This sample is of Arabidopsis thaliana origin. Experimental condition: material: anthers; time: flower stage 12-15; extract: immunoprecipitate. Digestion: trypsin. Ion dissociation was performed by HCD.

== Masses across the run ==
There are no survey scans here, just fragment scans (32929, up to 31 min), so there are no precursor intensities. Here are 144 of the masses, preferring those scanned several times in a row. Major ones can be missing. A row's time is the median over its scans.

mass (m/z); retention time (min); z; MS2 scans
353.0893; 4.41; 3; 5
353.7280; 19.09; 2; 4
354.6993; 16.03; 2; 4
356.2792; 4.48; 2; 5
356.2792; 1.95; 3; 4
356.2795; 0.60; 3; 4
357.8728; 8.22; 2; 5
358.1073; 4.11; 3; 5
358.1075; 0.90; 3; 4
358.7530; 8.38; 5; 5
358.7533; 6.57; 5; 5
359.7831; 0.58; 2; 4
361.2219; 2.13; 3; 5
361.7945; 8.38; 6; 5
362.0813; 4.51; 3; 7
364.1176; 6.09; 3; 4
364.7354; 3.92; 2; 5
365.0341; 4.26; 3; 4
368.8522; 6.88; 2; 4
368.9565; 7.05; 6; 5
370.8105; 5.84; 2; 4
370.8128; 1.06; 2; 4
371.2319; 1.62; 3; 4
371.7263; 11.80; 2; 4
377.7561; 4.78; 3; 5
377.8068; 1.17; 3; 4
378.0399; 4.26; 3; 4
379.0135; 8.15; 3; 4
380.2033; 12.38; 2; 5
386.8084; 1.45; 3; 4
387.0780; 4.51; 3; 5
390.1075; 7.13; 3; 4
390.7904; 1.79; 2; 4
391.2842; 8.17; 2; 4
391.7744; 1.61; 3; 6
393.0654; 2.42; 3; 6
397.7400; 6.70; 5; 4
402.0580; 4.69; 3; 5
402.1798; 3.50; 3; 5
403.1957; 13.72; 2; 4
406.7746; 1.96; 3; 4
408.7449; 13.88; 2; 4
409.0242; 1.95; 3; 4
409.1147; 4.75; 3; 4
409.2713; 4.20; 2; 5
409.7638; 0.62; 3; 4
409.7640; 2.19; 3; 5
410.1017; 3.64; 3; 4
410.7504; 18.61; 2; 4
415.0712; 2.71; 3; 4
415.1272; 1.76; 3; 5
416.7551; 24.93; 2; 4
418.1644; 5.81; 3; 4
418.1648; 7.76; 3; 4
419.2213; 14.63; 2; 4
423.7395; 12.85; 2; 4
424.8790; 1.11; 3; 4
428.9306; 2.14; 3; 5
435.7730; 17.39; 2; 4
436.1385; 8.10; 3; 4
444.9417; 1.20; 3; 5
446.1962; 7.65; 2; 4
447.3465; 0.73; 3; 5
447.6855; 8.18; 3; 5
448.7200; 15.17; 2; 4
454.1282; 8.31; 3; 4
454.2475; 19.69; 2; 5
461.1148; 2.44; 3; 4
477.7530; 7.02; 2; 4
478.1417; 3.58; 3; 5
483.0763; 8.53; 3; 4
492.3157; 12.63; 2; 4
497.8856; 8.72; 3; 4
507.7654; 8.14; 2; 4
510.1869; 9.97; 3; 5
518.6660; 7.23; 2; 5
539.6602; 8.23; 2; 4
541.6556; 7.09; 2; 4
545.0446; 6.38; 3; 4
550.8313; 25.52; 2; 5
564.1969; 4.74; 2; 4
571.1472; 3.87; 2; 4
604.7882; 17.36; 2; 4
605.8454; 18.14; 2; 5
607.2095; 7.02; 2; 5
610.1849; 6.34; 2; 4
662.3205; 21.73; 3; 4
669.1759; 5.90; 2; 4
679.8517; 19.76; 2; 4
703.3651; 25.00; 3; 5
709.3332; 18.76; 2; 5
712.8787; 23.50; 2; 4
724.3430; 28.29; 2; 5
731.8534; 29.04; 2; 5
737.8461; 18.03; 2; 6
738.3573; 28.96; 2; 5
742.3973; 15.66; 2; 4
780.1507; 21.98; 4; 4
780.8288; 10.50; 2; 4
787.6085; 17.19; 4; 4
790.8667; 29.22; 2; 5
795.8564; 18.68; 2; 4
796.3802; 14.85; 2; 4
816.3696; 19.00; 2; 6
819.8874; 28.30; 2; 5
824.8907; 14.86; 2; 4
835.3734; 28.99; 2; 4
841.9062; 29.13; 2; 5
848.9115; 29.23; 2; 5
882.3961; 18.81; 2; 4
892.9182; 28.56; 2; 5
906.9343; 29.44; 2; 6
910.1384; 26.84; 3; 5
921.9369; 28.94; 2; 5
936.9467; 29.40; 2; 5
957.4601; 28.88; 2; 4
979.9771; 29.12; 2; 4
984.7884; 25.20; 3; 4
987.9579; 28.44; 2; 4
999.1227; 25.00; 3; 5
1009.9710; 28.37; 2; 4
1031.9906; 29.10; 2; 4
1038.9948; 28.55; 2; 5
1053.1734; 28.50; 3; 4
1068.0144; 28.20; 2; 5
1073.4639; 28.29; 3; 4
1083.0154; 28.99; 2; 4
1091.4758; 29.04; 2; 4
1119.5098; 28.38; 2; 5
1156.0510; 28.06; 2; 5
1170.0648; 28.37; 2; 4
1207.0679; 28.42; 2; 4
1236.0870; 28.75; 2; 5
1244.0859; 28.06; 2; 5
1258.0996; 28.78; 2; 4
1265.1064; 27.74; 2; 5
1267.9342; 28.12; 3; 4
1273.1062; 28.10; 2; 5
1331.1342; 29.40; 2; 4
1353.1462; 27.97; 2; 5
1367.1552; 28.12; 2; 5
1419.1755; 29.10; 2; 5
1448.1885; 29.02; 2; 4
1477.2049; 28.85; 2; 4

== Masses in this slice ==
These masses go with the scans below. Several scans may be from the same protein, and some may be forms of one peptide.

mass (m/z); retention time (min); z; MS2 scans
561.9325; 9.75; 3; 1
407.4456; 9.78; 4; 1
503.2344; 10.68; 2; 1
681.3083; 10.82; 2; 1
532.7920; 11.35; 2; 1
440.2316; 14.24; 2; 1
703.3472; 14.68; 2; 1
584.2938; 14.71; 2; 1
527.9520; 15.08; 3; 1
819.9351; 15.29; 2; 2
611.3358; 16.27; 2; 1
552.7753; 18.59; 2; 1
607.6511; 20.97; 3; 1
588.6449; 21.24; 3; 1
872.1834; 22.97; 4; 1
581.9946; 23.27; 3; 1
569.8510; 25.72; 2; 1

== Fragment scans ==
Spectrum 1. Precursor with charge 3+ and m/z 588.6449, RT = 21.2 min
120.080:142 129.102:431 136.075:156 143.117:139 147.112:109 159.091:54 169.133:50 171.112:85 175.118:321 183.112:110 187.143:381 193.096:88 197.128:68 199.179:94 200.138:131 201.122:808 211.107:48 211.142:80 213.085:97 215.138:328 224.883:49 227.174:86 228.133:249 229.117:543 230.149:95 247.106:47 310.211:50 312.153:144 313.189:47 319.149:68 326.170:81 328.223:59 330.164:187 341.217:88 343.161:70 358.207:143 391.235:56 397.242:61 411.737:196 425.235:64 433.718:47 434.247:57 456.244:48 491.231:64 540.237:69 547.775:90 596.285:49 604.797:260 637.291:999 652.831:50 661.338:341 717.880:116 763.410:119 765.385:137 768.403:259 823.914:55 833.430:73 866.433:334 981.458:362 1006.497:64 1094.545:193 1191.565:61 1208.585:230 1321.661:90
Candidates, best first: {"VETLLNLDTKPYSDR": 0.99}
From: Glutamine synthetase, chloroplastic/mitochondrial (GLN2, Q43127)
What each peak is: 136.075 immonium Y, 175.118 y1, 187.143 int TL-CO, 197.128 int TL-H2O, 199.179 int LL-CO, 200.138 int LN-CO, 201.122 a2, 211.107 b2-H2O, 215.138 int TL, 227.174 int LL, 228.133 int LN, 229.117 b2, 230.149 int TK, 310.211 int TLL-H2O, 312.153 b3-H2O, 319.149 y5^2, 328.223 int TLL, 330.164 b3, 341.217 int LLN, 343.161 int NLD, 425.235 b4-H2O, 433.718 y7^2, 456.244 int LNLD, 491.231 y8^2, 540.237 y4, 547.775 y9^2, 596.285 y10-NH3^2, 604.797 y10^2, 637.291 y5, 652.831 y11-NH3^2, 661.338 y11^2, 717.880 y12^2, 765.385 y6, 768.403 y13^2, 823.914 y14-H2O^2, 866.433 y7, 981.458 y8, 1094.545 y9, 1191.565 y10-NH3, 1208.585 y10, 1321.661 y11

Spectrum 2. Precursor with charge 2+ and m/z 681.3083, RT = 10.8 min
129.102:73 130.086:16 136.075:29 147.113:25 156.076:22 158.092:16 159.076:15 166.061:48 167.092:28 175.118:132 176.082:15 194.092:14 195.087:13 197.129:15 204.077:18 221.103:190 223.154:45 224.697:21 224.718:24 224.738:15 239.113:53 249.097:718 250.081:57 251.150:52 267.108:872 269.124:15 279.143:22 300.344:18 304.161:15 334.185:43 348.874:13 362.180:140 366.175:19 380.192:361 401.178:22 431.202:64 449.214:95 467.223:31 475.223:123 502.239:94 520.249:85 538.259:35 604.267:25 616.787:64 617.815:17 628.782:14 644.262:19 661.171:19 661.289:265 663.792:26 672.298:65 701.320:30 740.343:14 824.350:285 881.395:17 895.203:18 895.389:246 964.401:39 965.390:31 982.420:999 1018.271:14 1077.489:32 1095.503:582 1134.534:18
Candidates, best first: {"EHISAYGEGNER": 0.99}
From: Glutamine synthetase, chloroplastic/mitochondrial (GLN2, Q43127) (or a close relative)
What each peak is: 136.075 immonium Y, 158.092 y1-NH3, 159.076 int SA, 175.118 y1, 223.154 int HI-CO, 239.113 a2, 249.097 b2-H2O, 251.150 int HI, 267.108 b2, 304.161 y2, 362.180 b3-H2O, 380.192 b3, 401.178 y3-NH3, 449.214 b4-H2O, 467.223 b4, 475.223 y4, 520.249 b5-H2O, 538.259 b5, 604.267 y5, 616.787 y11^2, 644.262 y6-NH3, 661.289 y6, 672.298 precursor-H2O^2, 701.320 b6, 824.350 y7, 895.389 y8, 964.401 y9-H2O, 965.390 y9-NH3, 982.420 y9, 1077.489 y10-H2O, 1095.503 y10

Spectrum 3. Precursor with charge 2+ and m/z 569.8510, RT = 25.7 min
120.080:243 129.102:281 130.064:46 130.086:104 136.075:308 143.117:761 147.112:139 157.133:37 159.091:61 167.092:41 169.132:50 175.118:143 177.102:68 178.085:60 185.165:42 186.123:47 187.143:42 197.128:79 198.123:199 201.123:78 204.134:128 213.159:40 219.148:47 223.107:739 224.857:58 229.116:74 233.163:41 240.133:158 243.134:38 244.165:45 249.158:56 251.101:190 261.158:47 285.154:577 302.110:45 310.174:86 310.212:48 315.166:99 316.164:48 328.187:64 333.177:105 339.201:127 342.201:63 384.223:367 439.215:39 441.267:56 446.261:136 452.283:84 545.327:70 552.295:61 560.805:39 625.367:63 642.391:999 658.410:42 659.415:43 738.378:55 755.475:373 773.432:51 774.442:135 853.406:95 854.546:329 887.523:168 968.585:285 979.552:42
Candidates, best first: {"(+57.02)-INVIPVLASR": 0.85}
From: Sucrose-phosphate synthase 1 (SPS1, Q94BT0) (or a close relative)
What each peak is: 143.117 a1, 169.132 int PV-CO, 175.118 y1, 185.165 int VI-CO, 197.128 int PV, 213.159 int VI, 285.154 b2, 310.212 int VIP, 316.164 y3-NH3, 384.223 b3, 625.367 y6-NH3, 642.391 y6, 755.475 y7, 854.546 y8, 968.585 y9

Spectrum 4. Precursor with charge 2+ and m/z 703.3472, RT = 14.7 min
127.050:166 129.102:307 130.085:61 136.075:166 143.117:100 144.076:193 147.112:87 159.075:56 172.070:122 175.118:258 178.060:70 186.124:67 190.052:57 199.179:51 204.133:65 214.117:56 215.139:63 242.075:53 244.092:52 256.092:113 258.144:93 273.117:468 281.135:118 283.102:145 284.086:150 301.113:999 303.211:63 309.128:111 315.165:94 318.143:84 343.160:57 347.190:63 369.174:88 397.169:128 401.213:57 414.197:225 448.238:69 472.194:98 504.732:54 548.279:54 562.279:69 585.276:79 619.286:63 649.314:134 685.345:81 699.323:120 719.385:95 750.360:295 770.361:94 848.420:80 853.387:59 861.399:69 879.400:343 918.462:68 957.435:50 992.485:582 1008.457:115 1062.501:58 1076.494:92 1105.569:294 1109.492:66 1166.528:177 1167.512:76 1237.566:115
Candidates, best first: {"(+57.02)-NEILETSNTAEK": 0.60, "NE(+57.02)ILETSNTAEK": 0.20}
The doubt is over which residue is modified.
From: Cystine lyase CORI3 (CORI3, Q9SUR6)
What each peak is (top candidate): 129.102 y1-H2O, 130.085 y1-NH3, 144.076 a1, 147.112 y1, 172.070 b1, 258.144 y2-H2O, 273.117 a2, 283.102 b2-H2O, 284.086 b2-NH3, 301.113 b2, 347.190 y3, 397.169 b3-NH3, 414.197 b3, 448.238 y4, 562.279 y5, 649.314 y6, 750.360 y7, 861.399 y8-H2O, 879.400 y8, 992.485 y9, 1105.569 y10

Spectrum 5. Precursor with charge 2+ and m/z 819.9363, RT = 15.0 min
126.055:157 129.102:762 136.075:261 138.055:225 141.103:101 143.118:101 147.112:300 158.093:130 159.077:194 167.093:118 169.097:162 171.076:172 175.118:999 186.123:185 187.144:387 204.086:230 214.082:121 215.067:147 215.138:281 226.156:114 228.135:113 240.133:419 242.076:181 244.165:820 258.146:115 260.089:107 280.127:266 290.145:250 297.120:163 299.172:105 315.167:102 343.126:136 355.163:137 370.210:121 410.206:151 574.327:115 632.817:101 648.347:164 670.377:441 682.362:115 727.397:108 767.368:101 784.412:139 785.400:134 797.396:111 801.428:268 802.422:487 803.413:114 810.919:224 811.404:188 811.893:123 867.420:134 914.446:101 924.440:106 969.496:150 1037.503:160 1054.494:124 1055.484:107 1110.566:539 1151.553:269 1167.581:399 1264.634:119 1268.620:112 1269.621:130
Candidates, best first: {"TIEK(+57.02)PVEDPSELPK": 0.30, "(+57.02)-TIEKPVEDPSELPK": 0.20, "TIE(+57.02)KPVEDPSELPK": 0.15, "TIEKPVE(+57.02)DPSELPK": 0.05}
The doubt is over which residue is modified.
From: Glutamine synthetase, chloroplastic/mitochondrial (GLN2, Q43127), if the peptide is right
What each peak is (top candidate): 129.102 y1-H2O, 147.112 y1, 187.144 a2, 215.138 b2, 226.156 y2-H2O, 244.165 y2, 648.347 y11^2, 670.377 y6, 785.400 y7, 810.919 precursor-H2O^2, 914.446 y8, 969.496 b8, 1110.566 y10

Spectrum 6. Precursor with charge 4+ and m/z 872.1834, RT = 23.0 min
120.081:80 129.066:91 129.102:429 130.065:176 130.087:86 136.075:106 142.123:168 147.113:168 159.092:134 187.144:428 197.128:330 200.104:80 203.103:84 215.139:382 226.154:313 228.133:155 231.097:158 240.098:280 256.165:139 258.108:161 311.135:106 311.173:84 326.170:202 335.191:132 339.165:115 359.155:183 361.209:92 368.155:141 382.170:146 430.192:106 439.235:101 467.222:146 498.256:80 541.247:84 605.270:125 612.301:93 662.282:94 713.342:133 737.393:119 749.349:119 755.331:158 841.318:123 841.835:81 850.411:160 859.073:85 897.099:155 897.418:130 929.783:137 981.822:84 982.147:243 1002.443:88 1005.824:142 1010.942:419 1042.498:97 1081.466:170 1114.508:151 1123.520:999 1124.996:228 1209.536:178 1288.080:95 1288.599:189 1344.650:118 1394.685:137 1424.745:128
Candidates, best first: {"ITEQAGVVLTLDPKPIEGDWNGAGC(+71.04)HTNYSTK": 0.75}
From: Glutamine synthetase, chloroplastic/mitochondrial (GLN2, Q43127), if the peptide is right
What each peak is: 129.066 int AG, 129.102 y1-H2O, 130.087 y1-NH3, 136.075 immonium Y, 147.113 y1, 159.092 y3-H2O^2, 187.144 a2, 197.128 b2-H2O, 200.104 int QA, 203.103 int TE-CO, 215.139 b2, 226.154 int PK, 228.133 int AGV, 231.097 int TE, 240.098 int EQ-H2O, 256.165 int GVV, 258.108 int EQ, 326.170 b3-H2O, 335.191 y3, 359.155 int TEQ, 430.192 int TEQA, 498.256 y4, 541.247 y9^2, 605.270 y11^2, 612.301 y5, 662.282 y12^2, 713.342 y6, 749.349 y20^3, 755.331 y13^2, 850.411 y7, 859.073 y23^3, 929.783 y25^3, 981.822 y27^3, 982.147 y27^3 iso1, 1002.443 y18-NH3^2, 1010.942 y18^2, 1081.466 y9, 1114.508 y20-H2O^2, 1123.520 y20^2, 1209.536 y11, 1288.080 y23^2, 1344.650 y24^2

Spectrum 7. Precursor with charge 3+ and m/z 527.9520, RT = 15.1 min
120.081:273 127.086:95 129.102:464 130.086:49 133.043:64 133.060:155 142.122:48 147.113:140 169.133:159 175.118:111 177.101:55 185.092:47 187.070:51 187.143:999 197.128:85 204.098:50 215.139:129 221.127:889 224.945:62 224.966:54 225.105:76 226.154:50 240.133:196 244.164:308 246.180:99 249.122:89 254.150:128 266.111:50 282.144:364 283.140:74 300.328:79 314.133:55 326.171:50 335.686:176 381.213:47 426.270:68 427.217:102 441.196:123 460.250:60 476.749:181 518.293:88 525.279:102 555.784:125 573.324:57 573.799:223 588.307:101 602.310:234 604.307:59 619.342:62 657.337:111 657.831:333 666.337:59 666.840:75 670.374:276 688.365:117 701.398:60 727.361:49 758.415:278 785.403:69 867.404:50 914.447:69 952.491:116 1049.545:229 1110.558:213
Candidates, best first: {"TIEKPVEDPSELPK": 0.99}
From: Glutamine synthetase, chloroplastic/mitochondrial (GLN2, Q43127)
What each peak is: 129.102 y1-H2O, 130.086 y1-NH3, 147.113 y1, 187.143 a2, 197.128 b2-H2O, 215.139 b2, 226.154 y2-H2O, 244.164 y2, 314.133 int PSE, 326.171 b3-H2O, 335.686 y6^2, 427.217 int PSEL, 441.196 int PVED, 555.784 y10^2, 573.324 y5, 670.374 y6, 785.403 y7, 914.447 y8, 1110.558 y10

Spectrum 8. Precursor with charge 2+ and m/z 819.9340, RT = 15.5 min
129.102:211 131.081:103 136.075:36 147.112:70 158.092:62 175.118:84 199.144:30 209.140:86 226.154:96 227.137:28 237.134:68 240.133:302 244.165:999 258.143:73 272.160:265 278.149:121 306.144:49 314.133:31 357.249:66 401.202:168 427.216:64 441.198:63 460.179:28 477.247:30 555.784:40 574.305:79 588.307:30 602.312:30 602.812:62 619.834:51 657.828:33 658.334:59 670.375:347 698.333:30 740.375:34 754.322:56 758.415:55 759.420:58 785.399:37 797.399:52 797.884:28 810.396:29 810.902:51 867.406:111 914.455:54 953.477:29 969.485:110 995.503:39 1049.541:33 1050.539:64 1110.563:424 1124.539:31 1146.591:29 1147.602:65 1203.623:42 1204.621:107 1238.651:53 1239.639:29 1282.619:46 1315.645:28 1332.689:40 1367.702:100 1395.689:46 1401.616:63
Against scan 7, the neutral mass is about 57.02 Da heavier. Recurring here: that scan's y1, y2, y6, y7, y10 and y10^2. Shifted by that mass: that scan's b2 to 272.160.
Candidates, best first: {"(+57.02)-TIEKPVEDPSELPK": 0.70}
From: Glutamine synthetase, chloroplastic/mitochondrial (GLN2, Q43127), if the peptide is right
What each peak is: 129.102 y1-H2O, 131.081 a1, 147.112 y1, 226.154 y2-H2O, 227.137 y2-NH3, 240.133 int EK-H2O, 244.165 y2, 258.143 int EK, 272.160 b2, 314.133 int PSE, 357.249 y3, 401.202 b3, 427.216 int PSEL, 441.198 int PVED, 555.784 y10^2, 619.834 y11^2, 670.375 y6, 785.399 y7, 969.485 b8, 995.503 y9-H2O, 1110.563 y10, 1238.651 y11, 1282.619 b11, 1367.702 y12, 1395.689 b12

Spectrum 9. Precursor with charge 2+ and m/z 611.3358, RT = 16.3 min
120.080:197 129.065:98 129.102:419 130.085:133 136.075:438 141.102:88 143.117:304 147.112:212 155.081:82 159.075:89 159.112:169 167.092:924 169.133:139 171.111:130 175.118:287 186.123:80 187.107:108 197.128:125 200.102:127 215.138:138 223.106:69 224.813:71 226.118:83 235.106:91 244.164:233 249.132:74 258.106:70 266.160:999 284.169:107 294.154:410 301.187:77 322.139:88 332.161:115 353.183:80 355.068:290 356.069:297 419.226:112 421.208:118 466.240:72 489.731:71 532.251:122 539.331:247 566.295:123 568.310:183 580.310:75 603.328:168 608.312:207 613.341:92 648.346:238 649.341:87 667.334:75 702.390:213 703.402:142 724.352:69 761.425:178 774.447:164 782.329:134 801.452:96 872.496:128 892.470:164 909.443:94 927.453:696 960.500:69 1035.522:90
Candidates, best first: {"VSYAVVGVYHK": 0.99}
From: Anthranilate phosphoribosyltransferase, chloroplastic (PAT1, Q02166)
What each peak is: 129.102 y1-H2O, 130.085 y1-NH3, 136.075 immonium Y, 147.112 y1, 159.112 a2, 187.107 b2, 266.160 y2-H2O, 284.169 y2, 332.161 b3-H2O, 421.208 b4, 603.328 y5, 702.390 y6, 801.452 y7, 872.496 y8

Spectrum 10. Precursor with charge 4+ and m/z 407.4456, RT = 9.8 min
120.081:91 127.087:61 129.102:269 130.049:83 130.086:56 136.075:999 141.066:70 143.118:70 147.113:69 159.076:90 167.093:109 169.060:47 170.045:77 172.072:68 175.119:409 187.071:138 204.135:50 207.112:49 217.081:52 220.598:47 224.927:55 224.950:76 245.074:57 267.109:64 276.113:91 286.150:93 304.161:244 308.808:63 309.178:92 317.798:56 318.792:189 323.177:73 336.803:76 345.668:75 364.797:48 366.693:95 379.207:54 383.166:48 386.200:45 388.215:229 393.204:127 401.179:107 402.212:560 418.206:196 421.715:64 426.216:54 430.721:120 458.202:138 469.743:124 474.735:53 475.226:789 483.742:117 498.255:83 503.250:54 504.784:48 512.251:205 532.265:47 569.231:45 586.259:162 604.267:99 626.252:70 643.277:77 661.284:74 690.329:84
Relative to scan 2, this peptide measures about 265.15 Da heavier. The peaks in common include scan 2's y1, y2, y4, y5 and y6. Moved by the same mass: scan 2's b2 to 532.265 (b4 here).
Candidates, best first: {"HKEHISAYGEGNER": 0.99}
From: Glutamine synthetase, chloroplastic/mitochondrial (GLN2, Q43127) (or a close relative)
What each peak is: 136.075 immonium Y, 141.066 int SA-H2O, 159.076 int SA, 169.060 int GE-H2O, 172.072 int GN, 175.119 y1, 187.071 int GE, 267.109 int EH, 286.150 y2-H2O, 304.161 y2, 323.177 b5^2, 366.693 b6^2, 393.204 b7-H2O^2, 401.179 y3-NH3, 402.212 b7^2, 418.206 y3, 458.202 y4-NH3, 474.735 b8-H2O^2, 475.226 y4, 483.742 b8^2, 503.250 b9-H2O^2, 512.251 b9^2, 532.265 b4, 586.259 y5-H2O, 604.267 y5, 643.277 y6-H2O, 661.284 y6

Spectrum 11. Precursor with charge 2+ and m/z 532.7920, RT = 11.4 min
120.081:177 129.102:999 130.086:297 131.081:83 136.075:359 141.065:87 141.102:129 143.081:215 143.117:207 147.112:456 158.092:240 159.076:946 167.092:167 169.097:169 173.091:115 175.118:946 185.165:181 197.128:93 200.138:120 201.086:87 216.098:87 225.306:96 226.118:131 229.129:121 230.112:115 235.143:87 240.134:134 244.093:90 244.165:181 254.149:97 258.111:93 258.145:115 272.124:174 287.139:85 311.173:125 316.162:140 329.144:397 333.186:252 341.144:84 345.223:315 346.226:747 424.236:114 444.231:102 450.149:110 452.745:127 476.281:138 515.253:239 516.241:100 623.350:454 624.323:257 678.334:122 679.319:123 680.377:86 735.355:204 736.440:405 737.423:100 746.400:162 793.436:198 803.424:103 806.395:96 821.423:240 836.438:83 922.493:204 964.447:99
Candidates, best first: {"AAE(+57.02)IFSNKK": 0.90}
From: Glutamine synthetase, chloroplastic/mitochondrial (GLN2, Q43127)
What each peak is: 120.081 immonium F, 129.102 y1-H2O, 130.086 y1-NH3, 143.081 b2, 147.112 y1, 329.144 b3, 452.745 y7-H2O^2, 476.281 y4, 623.350 y5, 736.440 y6, 922.493 y7

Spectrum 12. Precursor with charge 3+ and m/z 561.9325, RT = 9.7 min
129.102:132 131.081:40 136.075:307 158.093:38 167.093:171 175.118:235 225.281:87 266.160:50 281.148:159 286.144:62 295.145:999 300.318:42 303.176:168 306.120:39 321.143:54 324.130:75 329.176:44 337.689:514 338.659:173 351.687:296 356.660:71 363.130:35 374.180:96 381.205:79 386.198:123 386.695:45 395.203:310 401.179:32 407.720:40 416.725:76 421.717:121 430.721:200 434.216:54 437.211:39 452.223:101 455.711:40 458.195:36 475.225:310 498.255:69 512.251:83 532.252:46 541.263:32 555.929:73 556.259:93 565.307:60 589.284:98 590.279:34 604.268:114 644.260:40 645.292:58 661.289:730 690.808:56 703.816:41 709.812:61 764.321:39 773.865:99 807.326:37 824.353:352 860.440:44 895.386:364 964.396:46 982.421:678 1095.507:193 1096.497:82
Compared with scan 10, this peptide measures about 57.02 Da heavier. Recurring here: scan 10's y1, y4, y5 and y6. Moved by the same mass, divided by the ion's charge: that scan's b4 to 589.284, b5^2 to 351.687, b6^2 to 395.203, b7^2 to 430.721, b8^2 to 512.251.
Candidates, best first: {"HKE(+57.02)HISAYGEGNER": 0.65, "HKEH(+57.02)ISAYGEGNER": 0.10}
The doubt is over which residue is modified.
From: Glutamine synthetase, chloroplastic/mitochondrial (GLN2, Q43127) (or a close relative), if the peptide is right
What each peak is (top candidate): 136.075 immonium Y, 158.093 y1-NH3, 175.118 y1, 266.160 b2, 295.145 b4^2, 306.120 int E(+57.02)H-H2O, 324.130 int E(+57.02)H, 351.687 b5^2, 386.198 b6-H2O^2, 395.203 b6^2, 401.179 y3-NH3, 421.717 b7-H2O^2, 430.721 b7^2, 434.216 b3-H2O, 437.211 int E(+57.02)HI, 452.223 b3, 458.195 y4-NH3, 475.225 y4, 512.251 b8^2, 532.252 b9-NH3^2, 555.929 precursor-H2O^3, 556.259 precursor-NH3^3, 565.307 int KE(+57.02)HI, 589.284 b4, 604.268 y5, 644.260 y6-NH3, 661.289 y6, 709.812 y12^2, 773.865 y13^2, 807.326 y7-NH3, 824.353 y7, 860.440 b7, 895.386 y8, 982.421 y9, 1095.507 y10

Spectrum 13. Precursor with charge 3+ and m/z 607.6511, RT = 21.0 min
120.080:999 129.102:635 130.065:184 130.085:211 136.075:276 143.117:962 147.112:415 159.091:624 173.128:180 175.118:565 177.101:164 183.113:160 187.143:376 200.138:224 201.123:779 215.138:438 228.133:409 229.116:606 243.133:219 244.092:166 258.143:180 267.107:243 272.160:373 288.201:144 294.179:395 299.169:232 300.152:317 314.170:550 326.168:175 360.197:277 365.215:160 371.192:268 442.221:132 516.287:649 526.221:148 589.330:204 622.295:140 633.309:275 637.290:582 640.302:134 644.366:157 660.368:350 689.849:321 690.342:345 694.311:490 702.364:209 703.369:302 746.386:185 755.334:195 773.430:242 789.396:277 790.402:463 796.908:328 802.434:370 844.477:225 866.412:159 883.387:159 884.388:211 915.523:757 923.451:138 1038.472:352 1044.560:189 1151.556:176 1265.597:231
Relative to scan 1, the neutral mass is about 57.02 Da heavier. Recurring here: scan 1's b2 and y1. Moved by the same mass: that scan's y5 to 694.311, y7 to 923.451, y8 to 1038.472, y9 to 1151.556, y10 to 1265.597.
Candidates, best first: {"VETLLNLDTKPYSD(+57.02)R": 0.55, "VETLLNLD(+57.02)TKPYSDR": 0.10, "VETLLNLDTK(+57.02)PYSDR": 0.05}
The doubt is over which residue is modified.
From: Glutamine synthetase, chloroplastic/mitochondrial (GLN2, Q43127), if the peptide is right
What each peak is (top candidate): 136.075 immonium Y, 175.118 y1, 201.123 a2, 229.116 b2, 442.221 int DTKP, 633.309 y10^2, 689.849 y11^2, 694.311 y5, 746.386 y12^2, 796.908 y13^2, 923.451 y7, 1038.472 y8, 1151.556 y9, 1265.597 y10

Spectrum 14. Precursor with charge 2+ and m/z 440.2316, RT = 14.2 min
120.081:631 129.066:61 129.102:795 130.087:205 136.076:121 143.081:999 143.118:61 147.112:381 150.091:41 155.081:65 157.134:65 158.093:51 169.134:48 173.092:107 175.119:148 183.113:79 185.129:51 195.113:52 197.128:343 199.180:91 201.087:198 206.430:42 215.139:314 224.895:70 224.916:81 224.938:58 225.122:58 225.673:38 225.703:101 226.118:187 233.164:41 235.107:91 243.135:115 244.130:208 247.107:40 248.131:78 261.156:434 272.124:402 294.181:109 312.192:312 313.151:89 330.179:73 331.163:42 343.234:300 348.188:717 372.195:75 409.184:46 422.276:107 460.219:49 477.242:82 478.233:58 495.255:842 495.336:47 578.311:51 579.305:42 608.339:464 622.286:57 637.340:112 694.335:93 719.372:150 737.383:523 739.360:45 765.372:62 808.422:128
Relative to scan 11, this peptide measures about 185.12 Da lighter. Recurring here: scan 11's b2 and y1. Shifted by that mass: scan 11's y7 to 737.383 (y6 here).
Candidates, best first: {"AAEIFSNK": 0.99}
From: Glutamine synthetase, chloroplastic/mitochondrial (GLN2, Q43127)
What each peak is: 120.081 immonium F, 129.102 y1-H2O, 130.087 y1-NH3, 143.081 b2, 147.112 y1, 173.092 int AE-CO, 201.087 int AE, 215.139 int EI-CO, 225.122 int EI-H2O, 235.107 int FS, 243.135 int EI, 244.130 a3, 248.131 y4^2, 261.156 y2, 272.124 b3, 330.179 y3-H2O, 331.163 y3-NH3, 348.188 y3, 477.242 y4-H2O, 478.233 y4-NH3, 495.255 y4, 608.339 y5, 719.372 y6-H2O, 737.383 y6, 808.422 y7

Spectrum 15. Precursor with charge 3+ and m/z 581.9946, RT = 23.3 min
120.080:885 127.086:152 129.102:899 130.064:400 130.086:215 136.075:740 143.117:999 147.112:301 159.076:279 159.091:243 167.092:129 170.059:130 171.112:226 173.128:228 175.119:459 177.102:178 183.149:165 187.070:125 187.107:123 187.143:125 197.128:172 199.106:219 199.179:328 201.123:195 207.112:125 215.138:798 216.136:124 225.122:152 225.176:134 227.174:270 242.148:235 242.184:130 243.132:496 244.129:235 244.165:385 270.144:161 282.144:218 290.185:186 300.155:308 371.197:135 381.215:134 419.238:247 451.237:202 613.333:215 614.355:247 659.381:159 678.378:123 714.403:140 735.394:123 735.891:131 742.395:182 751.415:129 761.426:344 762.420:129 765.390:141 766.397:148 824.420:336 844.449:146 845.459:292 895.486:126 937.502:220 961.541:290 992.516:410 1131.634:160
Candidates, best first: {"LELQEGISIFNQKPK": 0.99}
From: Brefeldin A-inhibited guanine nucleotide-exchange protein 3 (BIG3, Q9LPC5)
What each peak is: 120.080 immonium F, 129.102 y1-H2O, 130.086 y1-NH3, 147.112 y1, 215.138 a2, 225.122 b2-H2O, 242.148 y4-NH3^2, 243.132 b2, 244.165 y2, 282.144 int EGI-H2O, 300.155 int EGI, 381.215 y6^2, 614.355 y5, 742.395 b13-NH3^2, 751.415 y13^2, 761.426 y6, 766.397 b7-NH3, 961.541 y8, 1131.634 y10

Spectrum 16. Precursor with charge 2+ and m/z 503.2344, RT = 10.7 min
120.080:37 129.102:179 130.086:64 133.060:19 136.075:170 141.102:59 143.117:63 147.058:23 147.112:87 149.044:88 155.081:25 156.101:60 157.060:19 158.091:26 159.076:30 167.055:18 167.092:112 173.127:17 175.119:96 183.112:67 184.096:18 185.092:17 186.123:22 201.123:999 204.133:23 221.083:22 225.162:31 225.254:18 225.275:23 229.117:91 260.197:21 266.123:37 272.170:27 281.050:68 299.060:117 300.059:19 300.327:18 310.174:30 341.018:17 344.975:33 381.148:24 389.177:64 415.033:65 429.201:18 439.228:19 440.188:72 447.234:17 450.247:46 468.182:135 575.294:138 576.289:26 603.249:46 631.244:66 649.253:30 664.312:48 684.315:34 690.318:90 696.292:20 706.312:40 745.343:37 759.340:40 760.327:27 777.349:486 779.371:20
Candidates, best first: {"DISDAH(+57.02)YK": 0.60}
From: Glutamine synthetase, chloroplastic/mitochondrial (GLN2, Q43127), if the peptide is right
What each peak is: 129.102 y1-H2O, 130.086 y1-NH3, 136.075 immonium Y, 147.112 y1, 201.123 a2, 229.117 b2, 266.123 int AH(+57.02), 310.174 y2, 381.148 int DAH(+57.02), 389.177 y6^2, 468.182 int SDAH(+57.02), 575.294 y4, 690.318 y5, 696.292 b6, 759.340 y6-H2O, 760.327 y6-NH3, 777.349 y6

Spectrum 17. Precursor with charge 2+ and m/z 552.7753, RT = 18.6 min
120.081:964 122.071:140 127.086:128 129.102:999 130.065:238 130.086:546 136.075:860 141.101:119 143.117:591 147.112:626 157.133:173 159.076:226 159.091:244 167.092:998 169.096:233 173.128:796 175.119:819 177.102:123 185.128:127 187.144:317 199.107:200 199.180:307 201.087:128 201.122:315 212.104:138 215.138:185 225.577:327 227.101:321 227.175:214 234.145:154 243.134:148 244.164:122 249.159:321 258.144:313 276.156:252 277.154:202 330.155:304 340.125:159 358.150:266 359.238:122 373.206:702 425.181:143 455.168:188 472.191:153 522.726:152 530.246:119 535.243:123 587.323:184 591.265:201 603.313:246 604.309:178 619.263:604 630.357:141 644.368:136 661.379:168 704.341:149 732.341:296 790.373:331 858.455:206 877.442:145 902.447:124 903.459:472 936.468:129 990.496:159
Candidates, best first: {"H(+57.02)YNFLPEK": 0.40, "(+57.02)-HYNFLPEK": 0.35}
The doubt is over which residue is modified.
From: Cystine lyase CORI3 (CORI3, Q9SUR6), if the peptide is right
What each peak is (top candidate): 120.081 immonium F, 129.102 y1-H2O, 130.086 y1-NH3, 136.075 immonium Y, 147.112 y1, 167.092 a1, 258.144 y2-H2O, 276.156 y2, 330.155 a2, 358.150 b2, 373.206 y3, 425.181 int YNF, 455.168 b3-NH3, 472.191 b3, 591.265 a4, 619.263 b4, 732.341 b5

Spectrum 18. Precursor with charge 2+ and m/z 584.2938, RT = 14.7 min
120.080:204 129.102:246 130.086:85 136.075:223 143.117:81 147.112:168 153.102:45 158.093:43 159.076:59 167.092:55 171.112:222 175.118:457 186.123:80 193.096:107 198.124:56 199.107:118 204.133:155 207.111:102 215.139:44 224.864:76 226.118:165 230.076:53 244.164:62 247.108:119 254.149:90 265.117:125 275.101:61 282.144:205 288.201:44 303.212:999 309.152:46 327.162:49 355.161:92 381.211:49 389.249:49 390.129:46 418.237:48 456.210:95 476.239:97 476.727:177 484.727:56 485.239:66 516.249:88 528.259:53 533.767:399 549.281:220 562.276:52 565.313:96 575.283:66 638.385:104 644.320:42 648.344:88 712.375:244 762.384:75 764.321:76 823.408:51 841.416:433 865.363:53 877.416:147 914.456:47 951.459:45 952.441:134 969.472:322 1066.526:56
Candidates, best first: {"TPQEFFDKR": 0.99}
From: Cystine lyase CORI3 (CORI3, Q9SUR6)
What each peak is: 120.080 immonium F, 158.093 y1-NH3, 171.112 a2, 175.118 y1, 198.124 int PQ-CO, 199.107 b2, 226.118 int PQ, 303.212 y2, 309.152 b3-H2O, 327.162 b3, 355.161 int PQE, 418.237 y3, 456.210 b4, 476.239 y7-H2O^2, 476.727 y7-NH3^2, 485.239 y7^2, 533.767 y8^2, 565.313 y4, 575.283 precursor-H2O^2, 712.375 y5, 764.321 int PQEFFD, 823.408 y6-H2O, 841.416 y6, 865.363 b7, 951.459 y7-H2O, 952.441 y7-NH3, 969.472 y7, 1066.526 y8

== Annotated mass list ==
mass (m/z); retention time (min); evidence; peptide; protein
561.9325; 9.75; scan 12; HKE(+57.02)HISAYGEGNER (uncertain); GLN2 (or a close relative), if the peptide is right
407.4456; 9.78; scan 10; HKEHISAYGEGNER; GLN2 (or a close relative)
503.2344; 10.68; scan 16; DISDAH(+57.02)YK (uncertain); GLN2, if the peptide is right
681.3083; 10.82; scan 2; EHISAYGEGNER; GLN2 (or a close relative)
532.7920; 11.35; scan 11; AAE(+57.02)IFSNKK; GLN2
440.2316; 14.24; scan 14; AAEIFSNK; GLN2
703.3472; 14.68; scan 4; (+57.02)-NEILETSNTAEK (site uncertain); CORI3
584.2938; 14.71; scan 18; TPQEFFDKR; CORI3
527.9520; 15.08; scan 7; TIEKPVEDPSELPK; GLN2
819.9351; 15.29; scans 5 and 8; (+57.02)-TIEKPVEDPSELPK (uncertain); GLN2, if the peptide is right
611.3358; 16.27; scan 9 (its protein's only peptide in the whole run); VSYAVVGVYHK; PAT1 (rests on one peptide)
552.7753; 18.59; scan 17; H(+57.02)YNFLPEK (only a guess); CORI3, if the peptide is right
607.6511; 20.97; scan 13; VETLLNLDTKPYSD(+57.02)R (uncertain); GLN2, if the peptide is right
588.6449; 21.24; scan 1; VETLLNLDTKPYSDR; GLN2
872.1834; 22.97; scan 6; ITEQAGVVLTLDPKPIEGDWNGAGC(+71.04)HTNYSTK (uncertain); GLN2, if the peptide is right
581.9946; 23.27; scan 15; LELQEGISIFNQKPK; BIG3
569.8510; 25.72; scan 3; (+57.02)-INVIPVLASR; SPS1 (or a close relative)

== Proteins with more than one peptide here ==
- Scans 1, 2, 7, 10, 11 and 14: 6 peptides of Glutamine synthetase, chloroplastic/mitochondrial (GLN2, Q43127). These scans cover residues 62-76, 97-110, 168-176 and 335-348 of its 430 residues. 2 of the peptides could also come from a close relative. Scans 5, 6, 8, 12, 13 and 16 may belong here too.
- Scans 4 and 18: 2 peptides of Cystine lyase CORI3 (CORI3, Q9SUR6). These scans cover residues 48-59 and 300-308 of its 422 residues. Scan 17 may belong here too.